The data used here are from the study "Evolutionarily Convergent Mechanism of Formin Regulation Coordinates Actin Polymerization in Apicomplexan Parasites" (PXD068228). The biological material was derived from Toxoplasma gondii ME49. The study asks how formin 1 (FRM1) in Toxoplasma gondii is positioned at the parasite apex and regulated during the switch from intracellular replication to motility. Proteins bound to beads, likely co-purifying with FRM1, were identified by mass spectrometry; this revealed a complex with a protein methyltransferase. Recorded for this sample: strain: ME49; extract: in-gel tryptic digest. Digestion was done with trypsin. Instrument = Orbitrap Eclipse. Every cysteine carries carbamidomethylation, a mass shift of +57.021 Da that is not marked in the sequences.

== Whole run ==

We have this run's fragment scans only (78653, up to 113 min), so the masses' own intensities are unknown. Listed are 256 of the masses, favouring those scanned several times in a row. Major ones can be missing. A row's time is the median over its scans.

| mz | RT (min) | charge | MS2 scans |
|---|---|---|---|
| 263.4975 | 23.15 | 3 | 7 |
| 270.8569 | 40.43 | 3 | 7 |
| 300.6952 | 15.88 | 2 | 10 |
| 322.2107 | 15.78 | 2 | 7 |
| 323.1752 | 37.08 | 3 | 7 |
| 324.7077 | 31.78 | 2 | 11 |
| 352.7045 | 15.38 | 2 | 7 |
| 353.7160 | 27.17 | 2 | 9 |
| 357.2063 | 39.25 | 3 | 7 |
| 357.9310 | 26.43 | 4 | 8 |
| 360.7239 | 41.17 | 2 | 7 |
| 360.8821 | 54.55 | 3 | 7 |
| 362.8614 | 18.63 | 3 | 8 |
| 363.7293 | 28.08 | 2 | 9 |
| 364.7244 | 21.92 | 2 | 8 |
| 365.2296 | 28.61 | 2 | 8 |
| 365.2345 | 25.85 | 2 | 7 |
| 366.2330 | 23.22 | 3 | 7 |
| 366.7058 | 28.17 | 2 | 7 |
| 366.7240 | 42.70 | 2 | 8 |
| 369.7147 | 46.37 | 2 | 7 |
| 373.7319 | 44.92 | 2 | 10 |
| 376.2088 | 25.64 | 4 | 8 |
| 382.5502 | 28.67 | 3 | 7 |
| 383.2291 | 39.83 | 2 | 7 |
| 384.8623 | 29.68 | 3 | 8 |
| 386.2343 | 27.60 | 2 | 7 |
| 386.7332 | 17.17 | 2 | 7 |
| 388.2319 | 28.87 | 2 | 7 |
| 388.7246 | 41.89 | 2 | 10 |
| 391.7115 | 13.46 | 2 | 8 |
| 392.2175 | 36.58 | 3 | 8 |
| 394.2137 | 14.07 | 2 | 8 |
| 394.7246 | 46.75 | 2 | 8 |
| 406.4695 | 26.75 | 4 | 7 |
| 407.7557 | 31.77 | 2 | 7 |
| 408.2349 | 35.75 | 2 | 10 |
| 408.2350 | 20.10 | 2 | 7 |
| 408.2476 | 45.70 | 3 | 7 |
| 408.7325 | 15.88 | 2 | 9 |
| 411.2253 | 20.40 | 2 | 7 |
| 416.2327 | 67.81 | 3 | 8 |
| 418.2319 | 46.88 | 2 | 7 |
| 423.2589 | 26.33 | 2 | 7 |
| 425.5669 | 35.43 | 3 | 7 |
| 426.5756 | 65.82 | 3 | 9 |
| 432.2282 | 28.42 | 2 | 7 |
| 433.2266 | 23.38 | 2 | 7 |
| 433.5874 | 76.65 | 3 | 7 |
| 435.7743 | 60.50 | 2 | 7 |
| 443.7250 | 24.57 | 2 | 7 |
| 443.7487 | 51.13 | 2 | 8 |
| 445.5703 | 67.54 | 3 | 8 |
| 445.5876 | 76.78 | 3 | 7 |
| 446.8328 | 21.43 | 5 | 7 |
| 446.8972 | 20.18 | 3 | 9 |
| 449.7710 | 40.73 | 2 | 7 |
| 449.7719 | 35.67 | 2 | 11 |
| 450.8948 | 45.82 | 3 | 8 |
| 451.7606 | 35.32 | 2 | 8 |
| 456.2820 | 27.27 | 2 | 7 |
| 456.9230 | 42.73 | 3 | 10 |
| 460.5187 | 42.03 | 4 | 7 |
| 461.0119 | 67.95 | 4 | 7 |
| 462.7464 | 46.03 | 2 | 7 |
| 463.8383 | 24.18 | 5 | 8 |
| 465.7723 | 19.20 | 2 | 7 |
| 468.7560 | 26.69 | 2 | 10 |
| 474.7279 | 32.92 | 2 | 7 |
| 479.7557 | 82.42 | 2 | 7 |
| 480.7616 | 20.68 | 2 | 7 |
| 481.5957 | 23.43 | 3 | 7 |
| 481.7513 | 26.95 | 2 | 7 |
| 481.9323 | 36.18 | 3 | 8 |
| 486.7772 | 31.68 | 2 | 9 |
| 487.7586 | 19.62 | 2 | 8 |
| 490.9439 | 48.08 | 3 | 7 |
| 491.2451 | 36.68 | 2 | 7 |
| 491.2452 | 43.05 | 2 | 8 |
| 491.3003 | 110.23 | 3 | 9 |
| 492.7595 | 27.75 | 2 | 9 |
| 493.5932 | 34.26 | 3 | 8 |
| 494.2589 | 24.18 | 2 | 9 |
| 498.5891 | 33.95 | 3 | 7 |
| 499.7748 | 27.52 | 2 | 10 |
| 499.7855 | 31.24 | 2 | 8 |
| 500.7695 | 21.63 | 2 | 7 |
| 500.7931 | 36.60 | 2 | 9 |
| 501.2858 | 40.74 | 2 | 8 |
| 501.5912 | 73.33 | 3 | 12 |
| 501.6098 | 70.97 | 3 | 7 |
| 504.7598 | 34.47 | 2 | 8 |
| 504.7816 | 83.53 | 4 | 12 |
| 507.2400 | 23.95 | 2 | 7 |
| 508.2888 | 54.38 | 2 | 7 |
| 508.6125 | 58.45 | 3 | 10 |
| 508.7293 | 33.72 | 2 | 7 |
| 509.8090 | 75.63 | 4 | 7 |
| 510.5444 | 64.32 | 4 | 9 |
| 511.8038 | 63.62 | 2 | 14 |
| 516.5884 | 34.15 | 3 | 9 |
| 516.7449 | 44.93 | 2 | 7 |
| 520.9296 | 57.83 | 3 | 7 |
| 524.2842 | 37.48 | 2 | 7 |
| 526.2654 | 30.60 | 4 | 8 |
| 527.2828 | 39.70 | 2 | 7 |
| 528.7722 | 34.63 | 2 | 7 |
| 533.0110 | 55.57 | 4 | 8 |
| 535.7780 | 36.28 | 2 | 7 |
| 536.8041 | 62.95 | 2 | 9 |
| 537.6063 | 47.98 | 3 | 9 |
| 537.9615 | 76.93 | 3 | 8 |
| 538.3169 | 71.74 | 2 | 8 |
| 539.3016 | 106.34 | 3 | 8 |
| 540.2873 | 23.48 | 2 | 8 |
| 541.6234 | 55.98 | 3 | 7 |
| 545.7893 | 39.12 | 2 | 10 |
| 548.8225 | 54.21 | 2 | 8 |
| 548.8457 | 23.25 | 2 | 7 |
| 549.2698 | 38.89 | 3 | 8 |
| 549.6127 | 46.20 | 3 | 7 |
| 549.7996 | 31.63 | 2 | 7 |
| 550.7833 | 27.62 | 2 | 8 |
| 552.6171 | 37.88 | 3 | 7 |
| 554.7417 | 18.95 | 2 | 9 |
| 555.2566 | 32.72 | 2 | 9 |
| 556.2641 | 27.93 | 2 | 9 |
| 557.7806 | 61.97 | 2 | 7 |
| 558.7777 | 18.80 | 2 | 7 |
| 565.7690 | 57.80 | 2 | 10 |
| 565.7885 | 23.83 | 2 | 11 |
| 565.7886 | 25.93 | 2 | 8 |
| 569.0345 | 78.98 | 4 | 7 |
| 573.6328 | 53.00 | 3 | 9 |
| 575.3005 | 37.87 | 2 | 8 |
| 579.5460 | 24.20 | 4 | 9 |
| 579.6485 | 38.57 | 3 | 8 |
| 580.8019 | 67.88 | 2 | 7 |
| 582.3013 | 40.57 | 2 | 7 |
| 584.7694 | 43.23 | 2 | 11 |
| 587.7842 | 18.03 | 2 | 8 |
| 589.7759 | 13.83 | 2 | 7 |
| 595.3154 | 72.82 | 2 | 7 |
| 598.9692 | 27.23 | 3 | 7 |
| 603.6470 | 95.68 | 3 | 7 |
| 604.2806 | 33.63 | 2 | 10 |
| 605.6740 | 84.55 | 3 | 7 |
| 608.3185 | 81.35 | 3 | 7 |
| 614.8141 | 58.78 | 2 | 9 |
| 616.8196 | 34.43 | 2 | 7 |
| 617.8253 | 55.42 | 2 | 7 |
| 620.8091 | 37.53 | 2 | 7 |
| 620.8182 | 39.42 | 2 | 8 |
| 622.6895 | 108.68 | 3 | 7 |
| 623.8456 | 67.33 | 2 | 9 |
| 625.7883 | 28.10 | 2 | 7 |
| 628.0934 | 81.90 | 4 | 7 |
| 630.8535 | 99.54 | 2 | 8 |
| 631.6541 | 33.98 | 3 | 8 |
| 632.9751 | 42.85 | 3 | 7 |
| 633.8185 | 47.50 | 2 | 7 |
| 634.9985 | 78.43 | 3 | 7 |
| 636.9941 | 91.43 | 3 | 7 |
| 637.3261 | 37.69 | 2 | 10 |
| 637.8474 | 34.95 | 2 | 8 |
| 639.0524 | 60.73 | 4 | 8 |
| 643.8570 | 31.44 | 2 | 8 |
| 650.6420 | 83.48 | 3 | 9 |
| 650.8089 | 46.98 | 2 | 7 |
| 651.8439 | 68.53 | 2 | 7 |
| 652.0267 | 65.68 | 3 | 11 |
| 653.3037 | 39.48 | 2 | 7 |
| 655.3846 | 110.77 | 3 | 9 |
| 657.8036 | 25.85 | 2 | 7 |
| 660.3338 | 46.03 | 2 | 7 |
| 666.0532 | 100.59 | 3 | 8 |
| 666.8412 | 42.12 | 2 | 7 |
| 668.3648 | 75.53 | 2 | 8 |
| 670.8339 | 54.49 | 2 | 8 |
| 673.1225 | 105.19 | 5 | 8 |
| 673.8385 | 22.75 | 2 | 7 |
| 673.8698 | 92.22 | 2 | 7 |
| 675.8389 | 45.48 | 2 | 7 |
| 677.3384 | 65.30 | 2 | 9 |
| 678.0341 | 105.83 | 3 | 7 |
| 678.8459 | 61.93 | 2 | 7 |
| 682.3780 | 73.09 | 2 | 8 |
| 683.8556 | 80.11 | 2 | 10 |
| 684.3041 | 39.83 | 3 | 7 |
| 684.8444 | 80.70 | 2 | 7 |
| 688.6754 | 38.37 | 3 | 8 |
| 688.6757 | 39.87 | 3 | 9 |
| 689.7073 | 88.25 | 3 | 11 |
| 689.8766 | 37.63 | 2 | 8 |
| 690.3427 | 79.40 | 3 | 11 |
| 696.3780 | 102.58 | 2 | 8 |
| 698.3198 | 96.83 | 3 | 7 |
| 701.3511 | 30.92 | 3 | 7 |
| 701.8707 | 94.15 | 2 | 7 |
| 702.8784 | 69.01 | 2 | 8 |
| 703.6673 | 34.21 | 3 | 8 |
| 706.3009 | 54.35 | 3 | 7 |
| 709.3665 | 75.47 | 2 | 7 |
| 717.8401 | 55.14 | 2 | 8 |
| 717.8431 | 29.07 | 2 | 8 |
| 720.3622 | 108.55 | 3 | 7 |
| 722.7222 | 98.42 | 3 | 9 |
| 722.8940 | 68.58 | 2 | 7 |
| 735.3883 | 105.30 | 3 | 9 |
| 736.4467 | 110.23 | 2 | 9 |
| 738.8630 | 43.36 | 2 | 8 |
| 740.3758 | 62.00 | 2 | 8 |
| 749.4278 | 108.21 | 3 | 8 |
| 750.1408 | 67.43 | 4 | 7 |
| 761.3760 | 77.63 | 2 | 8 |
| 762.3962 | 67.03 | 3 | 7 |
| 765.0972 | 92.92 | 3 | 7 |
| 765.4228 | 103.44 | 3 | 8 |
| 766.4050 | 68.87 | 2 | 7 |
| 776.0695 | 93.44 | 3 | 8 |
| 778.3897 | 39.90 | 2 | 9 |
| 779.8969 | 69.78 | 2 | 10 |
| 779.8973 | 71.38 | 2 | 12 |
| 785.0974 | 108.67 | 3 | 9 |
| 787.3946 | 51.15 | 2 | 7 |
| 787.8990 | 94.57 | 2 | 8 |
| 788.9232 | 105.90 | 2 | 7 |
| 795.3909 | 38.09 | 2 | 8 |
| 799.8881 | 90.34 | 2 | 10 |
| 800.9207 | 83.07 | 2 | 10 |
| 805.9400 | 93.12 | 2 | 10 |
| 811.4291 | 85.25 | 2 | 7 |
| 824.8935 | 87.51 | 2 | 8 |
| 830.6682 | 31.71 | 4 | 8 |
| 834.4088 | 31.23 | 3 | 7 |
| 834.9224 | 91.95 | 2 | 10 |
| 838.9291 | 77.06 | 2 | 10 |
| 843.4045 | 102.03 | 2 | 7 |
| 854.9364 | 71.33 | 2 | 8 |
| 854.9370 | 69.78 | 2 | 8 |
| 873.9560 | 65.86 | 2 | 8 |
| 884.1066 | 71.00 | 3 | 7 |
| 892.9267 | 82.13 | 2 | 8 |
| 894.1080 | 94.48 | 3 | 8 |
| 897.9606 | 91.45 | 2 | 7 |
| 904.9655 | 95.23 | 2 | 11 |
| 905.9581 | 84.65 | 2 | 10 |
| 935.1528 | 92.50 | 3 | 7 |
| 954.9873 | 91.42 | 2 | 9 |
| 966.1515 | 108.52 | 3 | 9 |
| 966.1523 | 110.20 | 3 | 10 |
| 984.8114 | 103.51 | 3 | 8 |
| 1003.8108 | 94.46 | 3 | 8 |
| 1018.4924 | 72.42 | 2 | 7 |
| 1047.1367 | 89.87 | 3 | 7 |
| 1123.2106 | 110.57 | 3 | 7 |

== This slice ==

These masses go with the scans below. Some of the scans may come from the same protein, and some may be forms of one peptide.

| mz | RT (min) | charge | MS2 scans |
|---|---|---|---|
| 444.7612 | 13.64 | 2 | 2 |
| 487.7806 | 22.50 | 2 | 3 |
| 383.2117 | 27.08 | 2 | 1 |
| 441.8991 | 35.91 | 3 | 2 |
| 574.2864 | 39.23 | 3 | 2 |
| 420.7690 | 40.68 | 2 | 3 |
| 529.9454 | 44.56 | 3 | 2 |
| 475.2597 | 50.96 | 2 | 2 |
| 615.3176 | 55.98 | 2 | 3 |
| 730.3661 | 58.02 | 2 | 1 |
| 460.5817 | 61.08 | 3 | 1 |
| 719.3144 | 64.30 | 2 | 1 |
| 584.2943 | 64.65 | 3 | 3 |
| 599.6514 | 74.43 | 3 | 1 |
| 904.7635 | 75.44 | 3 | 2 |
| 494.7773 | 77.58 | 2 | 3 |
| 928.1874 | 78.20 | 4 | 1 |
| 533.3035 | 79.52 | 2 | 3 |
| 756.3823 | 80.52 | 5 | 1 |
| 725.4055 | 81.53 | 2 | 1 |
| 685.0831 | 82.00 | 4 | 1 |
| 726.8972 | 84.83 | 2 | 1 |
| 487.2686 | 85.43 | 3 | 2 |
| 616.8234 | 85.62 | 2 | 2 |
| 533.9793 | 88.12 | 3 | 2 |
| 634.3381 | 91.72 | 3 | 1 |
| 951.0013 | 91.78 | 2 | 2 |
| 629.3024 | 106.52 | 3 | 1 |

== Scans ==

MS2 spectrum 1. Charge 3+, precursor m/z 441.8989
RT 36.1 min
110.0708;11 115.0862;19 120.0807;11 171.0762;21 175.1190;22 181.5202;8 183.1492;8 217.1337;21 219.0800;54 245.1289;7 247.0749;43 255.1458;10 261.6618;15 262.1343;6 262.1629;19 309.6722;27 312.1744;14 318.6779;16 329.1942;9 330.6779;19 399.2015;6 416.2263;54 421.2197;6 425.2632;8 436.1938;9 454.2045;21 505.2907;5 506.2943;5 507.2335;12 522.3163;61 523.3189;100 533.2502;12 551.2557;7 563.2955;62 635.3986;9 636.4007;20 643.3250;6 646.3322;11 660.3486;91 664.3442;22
Labelled peaks: 175.1190 y1; 329.1942 y3; 416.2263 y4; 563.2955 y5; 660.3486 y6; 330.6779 y6^2; 454.2045 b5; 551.2557 b6; 664.3442 b7; 255.1458 y2-NH3; 399.2015 y4-NH3; 643.3250 y6-NH3; 436.1938 b5-H2O; 533.2502 b6-H2O; 646.3322 b7-H2O; 217.1337 PF-CO internal; 245.1289 PF internal; 110.0708 immonium H; 120.0807 immonium F
Proposed peptide: AGSHTPIPFSGPR (prob. 99%)
Source protein: protein disulfide-isomerase (TGME49_238040, S8GGD3)

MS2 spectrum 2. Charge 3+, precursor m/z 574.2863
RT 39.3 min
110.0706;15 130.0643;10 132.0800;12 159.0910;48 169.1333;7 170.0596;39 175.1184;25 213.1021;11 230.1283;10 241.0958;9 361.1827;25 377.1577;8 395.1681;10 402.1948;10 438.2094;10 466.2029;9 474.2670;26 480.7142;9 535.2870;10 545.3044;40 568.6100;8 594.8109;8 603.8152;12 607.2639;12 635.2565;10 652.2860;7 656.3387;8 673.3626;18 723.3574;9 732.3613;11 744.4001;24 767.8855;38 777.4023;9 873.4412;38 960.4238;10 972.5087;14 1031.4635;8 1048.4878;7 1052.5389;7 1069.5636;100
Labelled peaks: 175.1184 y1; 361.1827 y3; 474.2670 y4; 545.3044 y5; 673.3626 y6; 744.4001 y7; 873.4412 y8; 972.5087 y9; 1069.5636 y10; 535.2870 y10^2; 603.8152 y11^2; 732.3613 y13^2; 767.8855 y14^2; 652.2860 b5; 1048.4878 b9; 656.3387 y6-NH3; 1052.5389 y10-NH3; 594.8109 y11-H2O^2; 723.3574 y13-H2O^2; 635.2565 b5-NH3; 960.4238 b8-NH3; 480.7142 b8-NH3^2; 1031.4635 b9-NH3; 230.1283 a2; 568.6100 prec-NH3^3; 377.1577 EQH-H2O internal; 395.1681 EQH internal; 466.2029 AEQH internal; 110.0706 immonium H; 159.0910 immonium W
Proposed peptide: WAEQHPVEAQAIADR (prob. 99%)
Source protein: protein disulfide-isomerase (TGME49_238040, S8GGD3)

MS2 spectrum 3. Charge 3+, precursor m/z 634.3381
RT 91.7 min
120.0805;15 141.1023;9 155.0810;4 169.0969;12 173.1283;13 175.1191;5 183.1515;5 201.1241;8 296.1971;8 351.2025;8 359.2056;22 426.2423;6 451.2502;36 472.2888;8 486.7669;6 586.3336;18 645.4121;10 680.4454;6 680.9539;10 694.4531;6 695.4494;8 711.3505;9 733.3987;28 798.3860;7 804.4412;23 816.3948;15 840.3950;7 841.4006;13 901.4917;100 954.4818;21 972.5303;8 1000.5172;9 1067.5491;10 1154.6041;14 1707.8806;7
Labelled peaks: 175.1191 y1; 359.2056 y3; 472.2888 y4; 586.3336 y5; 733.3987 y6; 804.4412 y7; 901.4917 y8; 451.2502 y8^2; 972.5303 y9; 486.7669 y9^2; 201.1241 b2; 816.3948 b9; 1000.5172 b11; 798.3860 b9-H2O; 173.1283 a2; 141.1023 AP-CO internal; 155.0810 GP internal; 169.0969 AP internal; 120.0805 immonium F
Proposed peptide: ISFGAEGPGLAPAFNIPSR (prob. 50%); LSFGAEGPGLAPAFNIPSR (prob. 50%)
These differ only by I and L, which have the same mass.
Source protein: protein disulfide-isomerase (TGME49_238040, S8GGD3)

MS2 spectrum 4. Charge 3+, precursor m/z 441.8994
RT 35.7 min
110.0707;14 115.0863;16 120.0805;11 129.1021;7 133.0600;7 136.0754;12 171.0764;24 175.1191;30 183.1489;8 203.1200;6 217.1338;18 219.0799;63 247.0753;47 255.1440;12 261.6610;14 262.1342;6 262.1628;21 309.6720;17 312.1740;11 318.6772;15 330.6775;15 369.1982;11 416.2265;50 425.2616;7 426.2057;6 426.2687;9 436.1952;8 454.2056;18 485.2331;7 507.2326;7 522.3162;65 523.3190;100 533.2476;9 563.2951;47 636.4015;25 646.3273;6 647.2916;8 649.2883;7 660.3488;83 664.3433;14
Same precursor as scan 1 and at about the same time. Shared peaks include scan 1's b5, b7, y1, y4, y5, y6 and y6^2.
Labelled peaks: 175.1191 y1; 416.2265 y4; 563.2951 y5; 660.3488 y6; 330.6775 y6^2; 454.2056 b5; 664.3433 b7; 255.1440 y2-NH3; 436.1952 b5-H2O; 533.2476 b6-H2O; 646.3273 b7-H2O; 110.0707 immonium H; 120.0805 immonium F
Proposed peptide: AGSHTPIPFSGPR (prob. 90%)
Source protein: protein disulfide-isomerase (TGME49_238040, S8GGD3)

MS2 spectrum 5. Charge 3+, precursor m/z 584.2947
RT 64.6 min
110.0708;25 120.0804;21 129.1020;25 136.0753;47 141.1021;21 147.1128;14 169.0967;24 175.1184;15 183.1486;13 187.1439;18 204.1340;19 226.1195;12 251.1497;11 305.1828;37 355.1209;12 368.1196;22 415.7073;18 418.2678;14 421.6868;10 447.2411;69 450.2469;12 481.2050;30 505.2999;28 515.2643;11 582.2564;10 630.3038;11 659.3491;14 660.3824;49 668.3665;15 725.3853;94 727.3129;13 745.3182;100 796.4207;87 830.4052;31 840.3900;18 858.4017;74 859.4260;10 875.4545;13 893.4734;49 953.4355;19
Labelled peaks: 147.1128 y1; 204.1340 y2; 305.1828 y3; 418.2678 y4; 505.2999 y5; 668.3665 y6; 725.3853 y7; 796.4207 y8; 893.4734 y9; 447.2411 y9^2; 515.2643 b4; 745.3182 b6; 858.4017 b7; 129.1020 y1-H2O; 727.3129 b6-H2O; 840.3900 b7-H2O; 830.4052 a7; 141.1021 PA-CO internal; 169.0967 PA internal; 226.1195 PAG internal; 251.1497 LH internal; 368.1196 HDD internal; 481.2050 LHDD internal; 110.0708 immonium H; 136.0753 immonium Y
Proposed peptide: YTLHDDIPAGYSLTGK (prob. 99%)
Source protein: protein disulfide-isomerase (TGME49_238040, S8GGD3)

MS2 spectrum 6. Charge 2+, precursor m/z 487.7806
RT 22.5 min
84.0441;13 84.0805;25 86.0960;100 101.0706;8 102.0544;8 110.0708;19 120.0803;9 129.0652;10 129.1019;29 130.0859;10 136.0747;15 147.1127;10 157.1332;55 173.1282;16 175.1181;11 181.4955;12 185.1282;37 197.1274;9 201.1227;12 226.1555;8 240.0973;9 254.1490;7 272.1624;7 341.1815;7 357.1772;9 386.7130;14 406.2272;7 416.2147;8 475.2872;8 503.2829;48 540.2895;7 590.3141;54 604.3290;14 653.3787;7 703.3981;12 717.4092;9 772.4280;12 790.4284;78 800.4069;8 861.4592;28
Labelled peaks: 147.1127 y1; 406.2272 y4; 503.2829 y5; 590.3141 y6; 703.3981 y7; 790.4284 y8; 861.4592 y9; 185.1282 b2; 272.1624 b3; 129.1019 y1-H2O; 130.0859 y1-NH3; 772.4280 y8-H2O; 386.7130 y8-H2O^2; 254.1490 b3-H2O; 157.1332 a2; 173.1282 SL-CO internal; 201.1227 SL internal; 357.1772 SPTA internal; 84.0805 immonium K-NH3; 86.0960 immonium L/I
Proposed peptide: LASLSPTASK (prob. 99%)
Source protein: protein disulfide-isomerase (TGME49_238040, S8GGD3)

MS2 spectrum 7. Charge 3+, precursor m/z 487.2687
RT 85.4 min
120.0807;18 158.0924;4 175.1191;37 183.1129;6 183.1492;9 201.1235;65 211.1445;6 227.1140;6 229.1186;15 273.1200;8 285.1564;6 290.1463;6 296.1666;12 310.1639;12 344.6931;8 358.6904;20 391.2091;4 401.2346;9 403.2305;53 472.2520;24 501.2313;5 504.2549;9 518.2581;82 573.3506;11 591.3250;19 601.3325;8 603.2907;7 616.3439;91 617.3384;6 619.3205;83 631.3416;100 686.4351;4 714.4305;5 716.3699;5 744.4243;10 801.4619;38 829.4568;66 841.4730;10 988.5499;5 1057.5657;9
Labelled peaks: 175.1191 y1; 290.1463 y2; 403.2305 y3; 518.2581 y4; 631.3416 y5; 744.4243 y6; 841.4730 y7; 988.5499 y8; 616.3439 y10^2; 229.1186 b2; 472.2520 b4; 619.3205 b5; 310.1639 b5^2; 716.3699 b6; 358.6904 b6^2; 829.4568 b7; 1057.5657 b9; 158.0924 y1-NH3; 273.1200 y2-NH3; 501.2313 y4-NH3; 201.1235 a2; 591.3250 a5; 801.4619 a7; 183.1492 PI-CO internal; 211.1445 PI internal; 391.2091 SRF internal; 120.0807 immonium F
Proposed peptide: DLSRFPIIDLDR (prob. 99%)
Source protein: protein disulfide-isomerase (TGME49_238040, S8GGD3)

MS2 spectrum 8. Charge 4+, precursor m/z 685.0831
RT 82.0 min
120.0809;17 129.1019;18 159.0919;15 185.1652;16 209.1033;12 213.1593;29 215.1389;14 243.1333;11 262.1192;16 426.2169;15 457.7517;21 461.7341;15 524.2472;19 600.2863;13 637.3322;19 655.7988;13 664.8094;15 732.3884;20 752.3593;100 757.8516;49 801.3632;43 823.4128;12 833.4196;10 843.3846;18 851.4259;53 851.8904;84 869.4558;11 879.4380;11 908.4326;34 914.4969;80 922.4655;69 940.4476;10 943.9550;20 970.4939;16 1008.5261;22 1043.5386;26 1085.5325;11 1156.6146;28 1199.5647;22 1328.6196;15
Labelled peaks: 732.3884 y6; 869.4558 y7; 970.4939 y8; 1085.5325 y9; 1199.5647 y10; 600.2863 y10^2; 1328.6196 y11; 664.8094 y11^2; 757.8516 y12^2; 801.3632 y13^2; 851.8904 y14^2; 908.4326 y15^2; 943.9550 y16^2; 209.1033 b2; 524.2472 b5; 637.3322 b6; 752.3593 b7; 851.4259 b8; 426.2169 b8^2; 922.4655 b9; 461.7341 b9^2; 129.1019 y1-H2O; 655.7988 y11-H2O^2; 843.3846 y14-NH3^2; 833.4196 b8-H2O; 215.1389 IT internal; 159.0919 immonium W
Proposed peptide: AHSDLLDVAITSWENDTHAEQEKK (prob. 99%)
Source protein: protein disulfide-isomerase (TGME49_238040, S8GGD3)

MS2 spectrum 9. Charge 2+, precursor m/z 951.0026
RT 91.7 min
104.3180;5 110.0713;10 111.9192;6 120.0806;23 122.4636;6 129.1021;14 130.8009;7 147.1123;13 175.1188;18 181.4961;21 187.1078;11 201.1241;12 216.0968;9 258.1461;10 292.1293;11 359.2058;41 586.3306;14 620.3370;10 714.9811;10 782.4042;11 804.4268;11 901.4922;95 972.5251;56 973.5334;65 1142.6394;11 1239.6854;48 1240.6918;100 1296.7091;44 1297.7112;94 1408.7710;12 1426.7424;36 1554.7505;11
Labelled peaks: 175.1188 y1; 359.2058 y3; 586.3306 y5; 804.4268 y7; 901.4922 y8; 972.5251 y9; 1142.6394 y11; 1239.6854 y12; 620.3370 y12^2; 1296.7091 y13; 201.1241 b2; 292.1293 SFG internal; 120.0806 immonium F; 973.5334 y9 13C
Proposed peptide: ISFGAEGPGLAPAFNIPSR (prob. 50%); LSFGAEGPGLAPAFNIPSR (prob. 50%)
These differ only by I and L, which have the same mass.
Source protein: protein disulfide-isomerase (TGME49_238040, S8GGD3)

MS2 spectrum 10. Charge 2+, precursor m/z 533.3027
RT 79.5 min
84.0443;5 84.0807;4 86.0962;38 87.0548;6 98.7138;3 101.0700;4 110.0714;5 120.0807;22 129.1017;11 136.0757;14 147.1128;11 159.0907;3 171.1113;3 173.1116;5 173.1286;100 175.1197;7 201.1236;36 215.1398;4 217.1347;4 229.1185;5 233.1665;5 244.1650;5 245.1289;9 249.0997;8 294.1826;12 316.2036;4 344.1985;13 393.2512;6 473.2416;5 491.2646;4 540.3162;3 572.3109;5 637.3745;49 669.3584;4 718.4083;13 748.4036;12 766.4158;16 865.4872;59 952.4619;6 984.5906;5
Labelled peaks: 147.1128 y1; 294.1826 y2; 393.2512 y3; 540.3162 y4; 637.3745 y5; 766.4158 y6; 865.4872 y7; 201.1236 b2; 129.1017 y1-H2O; 748.4036 y6-H2O; 173.1286 a2; 217.1347 PF-CO internal; 229.1185 VE internal; 245.1289 PF internal; 344.1985 PFV internal; 473.2416 VEPF internal; 491.2646 PFVF internal; 84.0443 immonium E-H2O; 84.0807 immonium K-NH3; 86.0962 immonium L/I; 120.0807 immonium F
Proposed peptide: SIVEPFVFK (prob. 99%)
Source protein: protein disulfide-isomerase (TGME49_238040, S8GGD3)

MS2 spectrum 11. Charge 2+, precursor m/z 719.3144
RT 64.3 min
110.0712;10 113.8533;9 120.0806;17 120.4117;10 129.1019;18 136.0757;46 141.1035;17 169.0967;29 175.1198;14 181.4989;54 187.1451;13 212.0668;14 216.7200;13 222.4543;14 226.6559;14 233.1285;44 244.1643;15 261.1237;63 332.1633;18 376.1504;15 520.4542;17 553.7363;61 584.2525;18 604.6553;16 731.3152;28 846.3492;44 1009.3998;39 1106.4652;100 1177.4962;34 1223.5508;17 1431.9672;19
Labelled peaks: 584.2525 y4; 731.3152 y5; 846.3492 y6; 1009.3998 y7; 1106.4652 y8; 553.7363 y8^2; 1177.4962 y9; 261.1237 b2; 332.1633 b3; 129.1019 y1-H2O; 233.1285 a2; 141.1035 PA-CO internal; 169.0967 PA internal; 376.1504 PYD internal; 120.0806 immonium F; 136.0757 immonium Y
Proposed peptide: YPAPYDFCNYK (prob. 99%)
Source protein: protein disulfide-isomerase (TGME49_238040, S8GGD3)

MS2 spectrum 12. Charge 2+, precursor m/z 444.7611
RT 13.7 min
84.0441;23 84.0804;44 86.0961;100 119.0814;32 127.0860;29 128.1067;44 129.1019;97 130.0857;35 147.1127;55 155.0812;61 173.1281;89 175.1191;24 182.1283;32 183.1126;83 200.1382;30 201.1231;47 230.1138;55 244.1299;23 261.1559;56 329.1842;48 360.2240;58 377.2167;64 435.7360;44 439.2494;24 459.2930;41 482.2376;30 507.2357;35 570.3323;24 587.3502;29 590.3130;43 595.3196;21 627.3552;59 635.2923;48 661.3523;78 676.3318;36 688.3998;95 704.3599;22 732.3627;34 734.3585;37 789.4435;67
Labelled peaks: 147.1127 y1; 261.1559 y2; 360.2240 y3; 459.2930 y4; 587.3502 y5; 688.3998 y6; 789.4435 y7; 201.1231 b2; 129.1019 y1-H2O; 130.0857 y1-NH3; 244.1299 y2-NH3; 183.1126 b2-H2O; 173.1281 a2; 329.1842 TQV internal; 84.0441 immonium Q-NH3; 84.0804 immonium K-NH3
Proposed peptide: VTTQVVNK (prob. 99%)
Source protein: protein disulfide-isomerase (TGME49_238040, S8GGD3)

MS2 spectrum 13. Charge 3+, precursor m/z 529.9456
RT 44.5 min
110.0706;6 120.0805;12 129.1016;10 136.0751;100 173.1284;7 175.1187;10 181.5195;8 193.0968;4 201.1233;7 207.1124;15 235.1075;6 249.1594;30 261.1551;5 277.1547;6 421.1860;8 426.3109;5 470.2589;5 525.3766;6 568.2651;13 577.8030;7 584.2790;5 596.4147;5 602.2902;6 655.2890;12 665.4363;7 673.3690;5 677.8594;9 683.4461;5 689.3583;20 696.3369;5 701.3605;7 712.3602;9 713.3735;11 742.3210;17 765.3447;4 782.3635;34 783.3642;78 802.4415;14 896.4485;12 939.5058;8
Labelled peaks: 261.1551 y2; 421.1860 y3; 655.2890 y5; 742.3210 y6; 426.3109 b4; 525.3766 b5; 596.4147 b6; 683.4461 b7; 129.1016 y1-H2O; 665.4363 b7-H2O; 712.3602 b13-H2O^2; 120.0805 immonium F; 136.0751 immonium Y
Proposed peptide: KVVVVASYSSFCNK (prob. 99%)
Source protein: protein disulfide-isomerase (TGME49_238040, S8GGD3)

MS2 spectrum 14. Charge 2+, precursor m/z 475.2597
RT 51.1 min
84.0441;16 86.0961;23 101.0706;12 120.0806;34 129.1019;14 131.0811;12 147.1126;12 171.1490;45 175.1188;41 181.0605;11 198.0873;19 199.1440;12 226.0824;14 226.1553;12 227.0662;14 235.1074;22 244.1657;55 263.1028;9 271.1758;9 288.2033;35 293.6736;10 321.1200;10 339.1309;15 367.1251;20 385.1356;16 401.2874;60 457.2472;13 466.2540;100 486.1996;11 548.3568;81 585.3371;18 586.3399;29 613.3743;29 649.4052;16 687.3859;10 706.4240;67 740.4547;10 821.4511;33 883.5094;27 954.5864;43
Labelled peaks: 175.1188 y1; 288.2033 y2; 401.2874 y3; 548.3568 y4; 649.4052 y5; 706.4240 y6; 821.4511 y7; 271.1758 y2-NH3; 226.0824 b2-H2O; 227.0662 b2-NH3; 385.1356 b4-NH3; 101.0706 a1; 466.2540 prec-H2O^2; 84.0441 immonium Q-NH3; 86.0961 immonium L/I; 120.0806 immonium F
Proposed peptide: QDGTFLLR (prob. 99%)
Source protein: protein disulfide-isomerase (TGME49_238040, S8GGD3)

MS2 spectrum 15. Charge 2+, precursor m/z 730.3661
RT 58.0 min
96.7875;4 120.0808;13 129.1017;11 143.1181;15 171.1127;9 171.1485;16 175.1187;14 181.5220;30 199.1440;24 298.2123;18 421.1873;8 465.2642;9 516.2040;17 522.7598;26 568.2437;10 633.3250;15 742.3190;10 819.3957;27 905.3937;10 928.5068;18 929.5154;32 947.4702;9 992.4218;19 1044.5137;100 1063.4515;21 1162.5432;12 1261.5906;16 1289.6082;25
Compared with scan 13, this peptide measures about 128.10 Da lighter. Recurring here: scan 13's y3 and y6. Shifted by that mass: that scan's b4 to 298.2123 (b3 here).
Labelled peaks: 421.1873 y3; 742.3190 y6; 992.4218 y8; 1063.4515 y9; 1261.5906 y11; 199.1440 b2; 298.2123 b3; 129.1017 y1-H2O; 171.1485 a2; 120.0808 immonium F
Proposed peptide: VVVVASYSSFCNK (prob. 99%)
Source protein: protein disulfide-isomerase (TGME49_238040, S8GGD3)

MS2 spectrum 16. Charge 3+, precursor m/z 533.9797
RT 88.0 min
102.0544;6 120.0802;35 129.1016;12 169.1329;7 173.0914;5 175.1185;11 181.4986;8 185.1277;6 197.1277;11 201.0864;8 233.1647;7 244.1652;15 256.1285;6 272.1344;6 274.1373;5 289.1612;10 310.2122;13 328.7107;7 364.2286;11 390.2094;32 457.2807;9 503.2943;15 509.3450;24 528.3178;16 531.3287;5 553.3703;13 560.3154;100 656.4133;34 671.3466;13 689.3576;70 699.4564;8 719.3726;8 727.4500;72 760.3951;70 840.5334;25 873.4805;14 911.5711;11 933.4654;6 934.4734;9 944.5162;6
Labelled peaks: 175.1185 y1; 289.1612 y2; 390.2094 y3; 503.2943 y4; 560.3154 y5; 689.3576 y6; 760.3951 y7; 873.4805 y8; 944.5162 y9; 509.3450 b5; 656.4133 b6; 328.7107 b6^2; 727.4500 b7; 364.2286 b7^2; 840.5334 b8; 911.5711 b9; 272.1344 y2-NH3; 671.3466 y6-H2O; 699.4564 a7; 169.1329 PV-CO internal; 173.0914 AE-CO internal; 185.1277 AL internal; 197.1277 PV internal; 201.0864 AE internal; 310.2122 PVL internal; 457.2807 PVLF internal; 528.3178 PVLFA internal; 102.0544 immonium E; 120.0802 immonium F
Proposed peptide: KAPVLFALAEGLTNR (prob. 99%)
Source protein: protein disulfide-isomerase (TGME49_238040, S8GGD3)

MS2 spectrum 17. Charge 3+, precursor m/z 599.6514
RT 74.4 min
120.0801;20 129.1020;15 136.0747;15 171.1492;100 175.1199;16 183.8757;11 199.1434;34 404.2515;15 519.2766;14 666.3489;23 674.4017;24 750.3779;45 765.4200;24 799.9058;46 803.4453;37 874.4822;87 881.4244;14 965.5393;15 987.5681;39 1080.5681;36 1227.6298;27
Labelled peaks: 404.2515 y3; 519.2766 y4; 666.3489 y5; 765.4200 y6; 965.5393 y8; 1080.5681 y9; 1227.6298 y10; 750.3779 y13^2; 799.9058 y14^2; 199.1434 b2; 129.1020 y1-H2O; 171.1492 a2; 120.0801 immonium F
Proposed peptide: VVVGNTFDSIVFDKEK (prob. 99%)
Source protein: protein disulfide-isomerase (TGME49_238040, S8GGD3)
Probably mixed in: NPLAECLLIR (2+), giving 175.1199 y1; 674.4017 y5; 803.4453 y6; 874.4822 y7; 987.5681 y8

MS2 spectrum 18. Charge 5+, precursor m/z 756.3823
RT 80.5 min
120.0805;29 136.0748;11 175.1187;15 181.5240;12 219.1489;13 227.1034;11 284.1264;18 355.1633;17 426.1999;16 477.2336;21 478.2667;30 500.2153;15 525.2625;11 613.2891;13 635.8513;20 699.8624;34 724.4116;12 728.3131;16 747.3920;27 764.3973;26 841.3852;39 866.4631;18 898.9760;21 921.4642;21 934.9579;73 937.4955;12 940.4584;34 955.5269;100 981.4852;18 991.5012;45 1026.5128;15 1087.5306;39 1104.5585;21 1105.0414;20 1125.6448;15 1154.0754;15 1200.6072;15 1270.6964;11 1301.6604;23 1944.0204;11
Labelled peaks: 955.5269 y9; 478.2667 y9^2; 1125.6448 y11; 898.9760 y17^2; 764.3973 b14^2; 934.9579 b17^2; 991.5012 b18^2; 1104.5585 b20^2; 1154.0754 b21^2; 219.1489 a2; 227.1034 PE internal; 284.1264 PAD internal; 120.0805 immonium F
Proposed peptide: FVSNHVAGEFRPSVPEDLPEVMSQAVPADNSKPVK (prob. 60%)
Source protein: protein disulfide-isomerase (TGME49_238040, S8GGD3), if the peptide is right
Probably mixed in: LPTLFVLDDAHDR (2+), giving 175.1187 y1; 841.3852 y7; 940.4584 y8; 1087.5306 y9; 1200.6072 y10; 1301.6604 y11

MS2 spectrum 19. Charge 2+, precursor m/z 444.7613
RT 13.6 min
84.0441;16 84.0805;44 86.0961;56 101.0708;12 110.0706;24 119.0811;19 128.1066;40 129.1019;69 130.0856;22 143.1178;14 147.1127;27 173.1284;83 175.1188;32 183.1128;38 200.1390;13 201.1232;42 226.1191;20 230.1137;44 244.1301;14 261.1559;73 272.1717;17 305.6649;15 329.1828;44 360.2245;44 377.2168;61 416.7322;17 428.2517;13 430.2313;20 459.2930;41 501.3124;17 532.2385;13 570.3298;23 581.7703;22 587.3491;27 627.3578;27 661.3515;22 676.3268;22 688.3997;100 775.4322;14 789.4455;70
Same precursor as scan 12 and at about the same time. The peaks in common include scan 12's b2, y1, y2, y3, y4, y5, y6 and y7.
Labelled peaks: 147.1127 y1; 261.1559 y2; 360.2245 y3; 459.2930 y4; 587.3491 y5; 688.3997 y6; 789.4455 y7; 201.1232 b2; 430.2313 b4; 129.1019 y1-H2O; 130.0856 y1-NH3; 244.1301 y2-NH3; 570.3298 y5-NH3; 183.1128 b2-H2O; 173.1284 a2; 230.1137 TQ internal; 329.1828 TQV internal; 428.2517 TQVV internal; 84.0441 immonium Q-NH3; 84.0805 immonium K-NH3; 101.0708 immonium Q
Proposed peptide: VTTQVVNK (prob. 99%)
Source protein: protein disulfide-isomerase (TGME49_238040, S8GGD3)

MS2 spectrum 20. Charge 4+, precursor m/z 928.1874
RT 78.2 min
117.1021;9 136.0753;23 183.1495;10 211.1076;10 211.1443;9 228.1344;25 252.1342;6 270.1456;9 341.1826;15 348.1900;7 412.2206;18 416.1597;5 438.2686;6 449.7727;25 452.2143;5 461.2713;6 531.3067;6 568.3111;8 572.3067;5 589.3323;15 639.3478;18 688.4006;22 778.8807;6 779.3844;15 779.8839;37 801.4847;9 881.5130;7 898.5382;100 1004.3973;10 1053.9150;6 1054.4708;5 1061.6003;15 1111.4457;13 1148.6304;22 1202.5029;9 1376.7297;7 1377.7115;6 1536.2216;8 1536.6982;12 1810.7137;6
Labelled peaks: 348.1900 y3; 461.2713 y4; 589.3323 y5; 688.4006 y6; 801.4847 y7; 898.5382 y8; 449.7727 y8^2; 1061.6003 y9; 531.3067 y9^2; 1148.6304 y10; 228.1344 b2; 568.3111 b6; 639.3478 b7; 572.3067 y5-NH3; 881.5130 y8-NH3; 211.1076 b2-NH3; 183.1495 PL-CO internal; 211.1443 PL internal; 252.1342 PTA-H2O internal; 270.1456 PTA internal; 341.1826 PTAA internal; 412.2206 PTAAA internal; 416.1597 APSC internal; 136.0753 immonium Y
Proposed peptide: VQPTAAAPSCACESEDSESKEVDISYPLVQLNSK (prob. 90%)
Source protein: protein disulfide-isomerase (TGME49_238040, S8GGD3)

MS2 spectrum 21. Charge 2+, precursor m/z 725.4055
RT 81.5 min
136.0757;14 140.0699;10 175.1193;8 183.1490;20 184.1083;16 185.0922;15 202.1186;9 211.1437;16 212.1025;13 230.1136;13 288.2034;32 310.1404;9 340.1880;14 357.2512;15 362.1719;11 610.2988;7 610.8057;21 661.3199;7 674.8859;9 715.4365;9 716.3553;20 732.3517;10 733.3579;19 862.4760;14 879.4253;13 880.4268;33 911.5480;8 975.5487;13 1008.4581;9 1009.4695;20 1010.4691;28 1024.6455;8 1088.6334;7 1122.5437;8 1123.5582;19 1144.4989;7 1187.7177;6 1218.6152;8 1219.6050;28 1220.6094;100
Labelled peaks: 357.2512 y3; 715.4365 y7; 862.4760 y8; 975.5487 y9; 1088.6334 y10; 674.8859 y12^2; 362.1719 b3; 1024.6455 y10-CH4SO; 136.0757 immonium Y
Proposed peptide: TPYLLM[Oxidation]TGSLPLK (prob. 90%)
Source protein: protein disulfide-isomerase (TGME49_238040, S8GGD3)

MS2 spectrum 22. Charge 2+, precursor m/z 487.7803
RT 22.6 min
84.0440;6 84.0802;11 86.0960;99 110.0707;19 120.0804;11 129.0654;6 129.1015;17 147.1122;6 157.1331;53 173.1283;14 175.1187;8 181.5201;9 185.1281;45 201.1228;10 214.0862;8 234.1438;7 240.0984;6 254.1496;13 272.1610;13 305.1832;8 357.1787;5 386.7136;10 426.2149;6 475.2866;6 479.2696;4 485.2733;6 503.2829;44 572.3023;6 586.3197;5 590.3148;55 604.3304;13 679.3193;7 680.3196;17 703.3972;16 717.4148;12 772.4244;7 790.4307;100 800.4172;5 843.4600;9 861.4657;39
Same precursor as scan 6 and at about the same time. Shared peaks include scan 6's b2, b3, y1, y5, y6, y7, y8 and y9.
Labelled peaks: 147.1122 y1; 234.1438 y2; 305.1832 y3; 503.2829 y5; 590.3148 y6; 703.3972 y7; 790.4307 y8; 861.4657 y9; 185.1281 b2; 272.1610 b3; 129.1015 y1-H2O; 485.2733 y5-H2O; 572.3023 y6-H2O; 772.4244 y8-H2O; 386.7136 y8-H2O^2; 843.4600 y9-H2O; 254.1496 b3-H2O; 157.1331 a2; 479.2696 prec-NH3^2; 173.1283 SL-CO internal; 201.1228 SL internal; 357.1787 SPTA internal; 84.0802 immonium K-NH3; 86.0960 immonium L/I
Proposed peptide: LASLSPTASK (prob. 99%)
Source protein: protein disulfide-isomerase (TGME49_238040, S8GGD3)

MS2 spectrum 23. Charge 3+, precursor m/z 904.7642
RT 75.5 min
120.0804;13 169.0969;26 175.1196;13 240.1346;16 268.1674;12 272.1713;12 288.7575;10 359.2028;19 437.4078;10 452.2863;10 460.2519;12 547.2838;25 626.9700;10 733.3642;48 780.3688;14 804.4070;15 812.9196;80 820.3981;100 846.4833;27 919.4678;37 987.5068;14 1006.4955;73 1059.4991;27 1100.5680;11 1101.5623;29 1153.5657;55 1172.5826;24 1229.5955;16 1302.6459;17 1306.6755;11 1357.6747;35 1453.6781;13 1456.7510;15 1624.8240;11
Labelled peaks: 175.1196 y1; 272.1713 y2; 359.2028 y3; 460.2519 y4; 547.2838 y5; 733.3642 y6; 820.3981 y7; 919.4678 y8; 1006.4955 y9; 1153.5657 y10; 1453.6781 y13; 1059.4991 b10; 1172.5826 b11; 780.3688 b15^2; 240.1346 b3-H2O; 120.0804 immonium F
Proposed peptide: GTVTEDEKQALSGNEFSVSWSTSPR (prob. 99%)
Source protein: protein disulfide-isomerase (TGME49_238040, S8GGD3)

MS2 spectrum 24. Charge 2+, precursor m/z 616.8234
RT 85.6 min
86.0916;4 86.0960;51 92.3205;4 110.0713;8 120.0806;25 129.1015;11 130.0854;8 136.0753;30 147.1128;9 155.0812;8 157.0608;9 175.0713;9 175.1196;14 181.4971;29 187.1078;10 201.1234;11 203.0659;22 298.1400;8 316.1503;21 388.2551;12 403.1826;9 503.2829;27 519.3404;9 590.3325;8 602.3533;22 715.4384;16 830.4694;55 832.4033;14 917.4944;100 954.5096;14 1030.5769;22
Labelled peaks: 147.1128 y1; 388.2551 y3; 503.2829 y4; 602.3533 y5; 715.4384 y6; 830.4694 y7; 917.4944 y8; 1030.5769 y9; 203.0659 b2; 316.1503 b3; 403.1826 b4; 129.1015 y1-H2O; 130.0854 y1-NH3; 298.1400 b3-H2O; 175.0713 a2; 201.1234 LS internal; 86.0960 immonium L/I
Proposed peptide: SDLSDLVDQLK (prob. 99%)
Source protein: protein disulfide-isomerase (TGME49_238040, S8GGD3)

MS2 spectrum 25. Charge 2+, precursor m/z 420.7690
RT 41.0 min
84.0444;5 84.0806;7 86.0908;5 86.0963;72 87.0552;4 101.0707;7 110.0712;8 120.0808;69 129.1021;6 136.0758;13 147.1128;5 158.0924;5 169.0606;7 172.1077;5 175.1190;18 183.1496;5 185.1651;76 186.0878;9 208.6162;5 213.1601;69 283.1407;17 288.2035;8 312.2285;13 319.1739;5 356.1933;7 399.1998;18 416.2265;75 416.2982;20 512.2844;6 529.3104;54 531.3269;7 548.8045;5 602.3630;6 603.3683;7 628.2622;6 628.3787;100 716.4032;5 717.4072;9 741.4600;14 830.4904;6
Labelled peaks: 175.1190 y1; 319.1739 y3; 416.2265 y4; 208.6162 y4^2; 529.3104 y5; 628.3787 y6; 741.4600 y7; 213.1601 b2; 312.2285 b3; 158.0924 y1-NH3; 399.1998 y4-NH3; 512.2844 y5-NH3; 185.1651 a2; 86.0963 immonium L/I
Proposed peptide: VLVLPSGR (prob. 99%)
Source protein: protein disulfide-isomerase (TGME49_238040, S8GGD3)

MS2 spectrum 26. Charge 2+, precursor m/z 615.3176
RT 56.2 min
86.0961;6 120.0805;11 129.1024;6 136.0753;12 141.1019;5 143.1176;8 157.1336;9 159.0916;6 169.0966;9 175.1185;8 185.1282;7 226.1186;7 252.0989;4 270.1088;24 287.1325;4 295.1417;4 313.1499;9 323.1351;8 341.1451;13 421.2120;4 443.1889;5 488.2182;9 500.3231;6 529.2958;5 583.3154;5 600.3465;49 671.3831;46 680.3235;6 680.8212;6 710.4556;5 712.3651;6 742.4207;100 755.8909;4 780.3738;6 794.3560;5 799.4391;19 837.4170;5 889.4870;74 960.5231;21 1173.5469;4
Labelled peaks: 175.1185 y1; 600.3465 y5; 671.3831 y6; 742.4207 y7; 889.4870 y8; 960.5231 y9; 529.2958 y10^2; 270.1088 b3; 341.1451 b4; 488.2182 b5; 583.3154 y5-NH3; 252.0989 b3-H2O; 323.1351 b4-H2O; 313.1499 a4; 141.1019 PA-CO internal; 169.0966 PA internal; 226.1186 GPA internal; 86.0961 immonium L/I; 120.0805 immonium F
Proposed peptide: DGPAFAAPNTLR (prob. 99%)
Source protein: protein disulfide-isomerase (TGME49_238040, S8GGD3)

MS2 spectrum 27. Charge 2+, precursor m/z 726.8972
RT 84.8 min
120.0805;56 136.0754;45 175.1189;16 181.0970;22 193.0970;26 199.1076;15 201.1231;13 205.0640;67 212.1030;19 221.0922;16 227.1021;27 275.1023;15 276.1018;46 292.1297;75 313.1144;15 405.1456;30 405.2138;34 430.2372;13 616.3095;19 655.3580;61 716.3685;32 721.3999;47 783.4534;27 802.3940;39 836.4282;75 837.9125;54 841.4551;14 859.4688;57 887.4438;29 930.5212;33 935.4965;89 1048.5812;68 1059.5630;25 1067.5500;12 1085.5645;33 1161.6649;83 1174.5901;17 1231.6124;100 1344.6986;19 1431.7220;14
Labelled peaks: 175.1189 y1; 721.3999 y7; 836.4282 y8; 935.4965 y9; 1048.5812 y10; 1161.6649 y11; 292.1297 b2; 405.2138 b3; 275.1023 b2-NH3; 201.1231 TV internal; 120.0805 immonium F; 136.0754 immonium Y
Proposed peptide: YQLLVDGTVAAFR (prob. 99%)
Source protein: protein disulfide-isomerase (TGME49_238040, S8GGD3)
Probably mixed in: M[Oxidation]GAEVAGDSIGDEFKGYIFR (3+), giving 205.0640 b2; 276.1018 b3; 405.1456 b4; 655.3580 y5; 783.4534 y6; 930.5212 y7; 1059.5630 y8; 1174.5901 y9; 1231.6124 y10; 1344.6986 y11; 1431.7220 y12

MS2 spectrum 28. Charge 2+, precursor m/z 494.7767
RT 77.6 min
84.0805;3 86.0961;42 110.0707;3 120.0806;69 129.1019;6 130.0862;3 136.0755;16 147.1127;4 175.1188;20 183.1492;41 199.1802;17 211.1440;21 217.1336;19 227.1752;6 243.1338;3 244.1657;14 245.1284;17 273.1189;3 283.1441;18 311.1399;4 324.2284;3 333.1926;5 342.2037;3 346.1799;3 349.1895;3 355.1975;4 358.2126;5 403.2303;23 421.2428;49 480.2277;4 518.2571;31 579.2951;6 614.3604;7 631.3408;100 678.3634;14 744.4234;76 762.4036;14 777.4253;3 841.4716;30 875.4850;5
Relative to scan 7, this peptide measures about 471.25 Da lighter. Shared peaks include scan 7's y1, y3, y4, y5, y6 and y7. Shifted by that mass: that scan's b6 to 245.1284 (b2 here), b7 to 358.2126 (b3 here).
Labelled peaks: 175.1188 y1; 403.2303 y3; 518.2571 y4; 631.3408 y5; 744.4234 y6; 841.4716 y7; 421.2428 y7^2; 245.1284 b2; 358.2126 b3; 273.1189 y2-NH3; 217.1336 a2; 183.1492 PI-CO internal; 199.1802 II-CO internal; 211.1440 PI internal; 227.1752 II internal; 324.2284 PII internal; 342.2037 IID internal; 86.0961 immonium L/I; 120.0806 immonium F
Proposed peptide: FPIIDLDR (prob. 99%)
Source protein: protein disulfide-isomerase (TGME49_238040, S8GGD3)

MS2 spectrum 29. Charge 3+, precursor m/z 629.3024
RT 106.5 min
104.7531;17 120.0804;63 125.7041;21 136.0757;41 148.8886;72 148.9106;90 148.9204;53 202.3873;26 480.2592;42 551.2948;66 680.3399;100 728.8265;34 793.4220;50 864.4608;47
Labelled peaks: 480.2592 y4; 551.2948 y5; 680.3399 y6; 793.4220 y7; 864.4608 y8; 120.0804 immonium F; 136.0757 immonium Y
Proposed peptide: IFCYYFQALEAYAAR (prob. 90%)
Source protein: protein disulfide-isomerase (TGME49_238040, S8GGD3)

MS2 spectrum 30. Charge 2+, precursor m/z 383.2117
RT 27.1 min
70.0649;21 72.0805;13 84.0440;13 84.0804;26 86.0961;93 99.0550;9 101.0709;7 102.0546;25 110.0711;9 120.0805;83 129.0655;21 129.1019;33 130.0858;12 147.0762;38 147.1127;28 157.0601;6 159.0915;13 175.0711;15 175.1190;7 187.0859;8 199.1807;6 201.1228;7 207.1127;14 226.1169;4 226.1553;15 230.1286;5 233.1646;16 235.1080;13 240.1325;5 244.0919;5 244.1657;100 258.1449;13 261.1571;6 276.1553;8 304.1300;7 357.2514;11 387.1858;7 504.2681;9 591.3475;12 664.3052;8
Labelled peaks: 147.1127 y1; 244.1657 y2; 357.2514 y3; 591.3475 y5; 175.0711 b2; 129.1019 y1-H2O; 130.0858 y1-NH3; 226.1553 y2-H2O; 157.0601 b2-H2O; 244.0919 b3-H2O; 147.0762 a2; 207.1127 SF-CO internal; 233.1646 FL-CO internal; 235.1080 SF internal; 261.1571 FL internal; 70.0649 immonium P; 84.0804 immonium K-NH3; 86.0961 immonium L/I; 120.0805 immonium F
Proposed peptide: SSSFLPK (prob. 98%)
Source protein: protein disulfide-isomerase (TGME49_238040, S8GGD3)

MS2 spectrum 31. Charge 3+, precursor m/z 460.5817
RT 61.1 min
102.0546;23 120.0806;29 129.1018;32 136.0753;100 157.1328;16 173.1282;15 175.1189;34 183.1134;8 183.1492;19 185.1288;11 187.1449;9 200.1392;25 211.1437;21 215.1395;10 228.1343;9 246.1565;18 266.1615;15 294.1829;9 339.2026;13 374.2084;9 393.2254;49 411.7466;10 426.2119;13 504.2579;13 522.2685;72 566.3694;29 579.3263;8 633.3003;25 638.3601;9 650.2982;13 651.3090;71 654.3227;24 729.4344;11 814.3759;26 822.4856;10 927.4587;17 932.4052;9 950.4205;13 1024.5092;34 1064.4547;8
Labelled peaks: 175.1189 y1; 246.1565 y2; 393.2254 y3; 522.2685 y4; 651.3090 y5; 814.3759 y6; 927.4587 y7; 1024.5092 y8; 228.1343 b2; 566.3694 b5; 729.4344 b6; 504.2579 y4-H2O; 633.3003 y5-H2O; 339.2026 b3-NH3; 200.1392 a2; 183.1492 PL-CO internal; 211.1437 PL internal; 374.2084 PLY internal; 102.0546 immonium E; 120.0806 immonium F; 136.0753 immonium Y
Proposed peptide: NLKPLYEEFAR (prob. 99%)
Source protein: protein disulfide-isomerase (TGME49_238040, S8GGD3)

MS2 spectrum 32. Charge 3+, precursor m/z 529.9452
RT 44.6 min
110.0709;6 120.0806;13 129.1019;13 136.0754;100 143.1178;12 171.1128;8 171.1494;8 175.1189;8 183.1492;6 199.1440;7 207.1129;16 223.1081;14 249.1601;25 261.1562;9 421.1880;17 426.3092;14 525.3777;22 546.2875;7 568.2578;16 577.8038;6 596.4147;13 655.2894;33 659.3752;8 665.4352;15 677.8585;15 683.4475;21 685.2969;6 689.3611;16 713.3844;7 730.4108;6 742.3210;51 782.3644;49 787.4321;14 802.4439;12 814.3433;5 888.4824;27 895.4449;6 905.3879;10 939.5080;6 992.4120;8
The same precursor as scan 13 and at about the same time. The peaks in common include that scan's b4, b5, b6, b7, y2, y3, y5 and y6.
Labelled peaks: 261.1562 y2; 421.1880 y3; 568.2578 y4; 655.2894 y5; 742.3210 y6; 905.3879 y7; 992.4120 y8; 426.3092 b4; 525.3777 b5; 596.4147 b6; 683.4475 b7; 129.1019 y1-H2O; 665.4352 b7-H2O; 143.1178 VA-CO internal; 171.1128 VA internal; 171.1494 VV-CO internal; 199.1440 VV internal; 120.0806 immonium F; 136.0754 immonium Y
Proposed peptide: KVVVVASYSSFCNK (prob. 99%)
Source protein: protein disulfide-isomerase (TGME49_238040, S8GGD3)

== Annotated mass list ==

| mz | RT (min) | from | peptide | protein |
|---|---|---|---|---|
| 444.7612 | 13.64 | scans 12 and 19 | VTTQVVNK | protein disulfide-isomerase (S8GGD3) |
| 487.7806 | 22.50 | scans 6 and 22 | LASLSPTASK | protein disulfide-isomerase (S8GGD3) |
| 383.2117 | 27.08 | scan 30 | SSSFLPK | protein disulfide-isomerase (S8GGD3) |
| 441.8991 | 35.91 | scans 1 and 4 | AGSHTPIPFSGPR | protein disulfide-isomerase (S8GGD3) |
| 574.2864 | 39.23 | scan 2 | WAEQHPVEAQAIADR | protein disulfide-isomerase (S8GGD3) |
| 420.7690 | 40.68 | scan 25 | VLVLPSGR | protein disulfide-isomerase (S8GGD3) |
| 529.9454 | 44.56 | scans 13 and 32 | KVVVVASYSSFCNK | protein disulfide-isomerase (S8GGD3) |
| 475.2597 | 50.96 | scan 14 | QDGTFLLR | protein disulfide-isomerase (S8GGD3) |
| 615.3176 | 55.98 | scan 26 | DGPAFAAPNTLR | protein disulfide-isomerase (S8GGD3) |
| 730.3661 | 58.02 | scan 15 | VVVVASYSSFCNK | protein disulfide-isomerase (S8GGD3) |
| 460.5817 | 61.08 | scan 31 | NLKPLYEEFAR | protein disulfide-isomerase (S8GGD3) |
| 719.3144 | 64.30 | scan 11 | YPAPYDFCNYK | protein disulfide-isomerase (S8GGD3) |
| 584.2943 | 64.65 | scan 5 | YTLHDDIPAGYSLTGK | protein disulfide-isomerase (S8GGD3) |
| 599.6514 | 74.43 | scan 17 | VVVGNTFDSIVFDKEK | protein disulfide-isomerase (S8GGD3) |
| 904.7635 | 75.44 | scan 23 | GTVTEDEKQALSGNEFSVSWSTSPR | protein disulfide-isomerase (S8GGD3) |
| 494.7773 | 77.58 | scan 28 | FPIIDLDR | protein disulfide-isomerase (S8GGD3) |
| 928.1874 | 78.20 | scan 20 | VQPTAAAPSCACESEDSESKEVDISYPLVQLNSK | protein disulfide-isomerase (S8GGD3) |
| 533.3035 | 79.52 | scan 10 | SIVEPFVFK | protein disulfide-isomerase (S8GGD3) |
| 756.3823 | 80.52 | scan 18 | FVSNHVAGEFRPSVPEDLPEVMSQAVPADNSKPVK (uncertain) | protein disulfide-isomerase (S8GGD3), if the peptide is right |
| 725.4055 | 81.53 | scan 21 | TPYLLM[Oxidation]TGSLPLK | protein disulfide-isomerase (S8GGD3) |
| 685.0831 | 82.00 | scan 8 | AHSDLLDVAITSWENDTHAEQEKK | protein disulfide-isomerase (S8GGD3) |
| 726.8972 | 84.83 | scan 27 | YQLLVDGTVAAFR | protein disulfide-isomerase (S8GGD3) |
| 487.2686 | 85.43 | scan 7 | DLSRFPIIDLDR | protein disulfide-isomerase (S8GGD3) |
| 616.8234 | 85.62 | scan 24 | SDLSDLVDQLK | protein disulfide-isomerase (S8GGD3) |
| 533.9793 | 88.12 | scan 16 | KAPVLFALAEGLTNR | protein disulfide-isomerase (S8GGD3) |
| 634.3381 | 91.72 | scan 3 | ISFGAEGPGLAPAFNIPSR (I or L uncertain) | protein disulfide-isomerase (S8GGD3) |
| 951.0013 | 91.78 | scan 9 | ISFGAEGPGLAPAFNIPSR (I or L uncertain) | protein disulfide-isomerase (S8GGD3) |
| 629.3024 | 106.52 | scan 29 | IFCYYFQALEAYAAR | protein disulfide-isomerase (S8GGD3) |

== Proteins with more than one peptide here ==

- Scans 1, 2, 3, 4, 5, 6, 7, 8, 9, 10, 11, 12, 13, 14, 15, 16, 17, 19, 20, 21, 22, 23, 24, 25, 26, 27, 28, 29, 30, 31 and 32: 26 peptides of protein disulfide-isomerase (TGME49_238040, S8GGD3). These scans cover residues 73-91, 102-126, 133-164, 175-183, 219-230, 234-245, 382-405, 424-449, 473-498, 512-526, 540-573, 584-604, 616-641, 646-653, 708-723, 739-759 and 791-803 of its 1378 residues. Scan 18 may belong here too.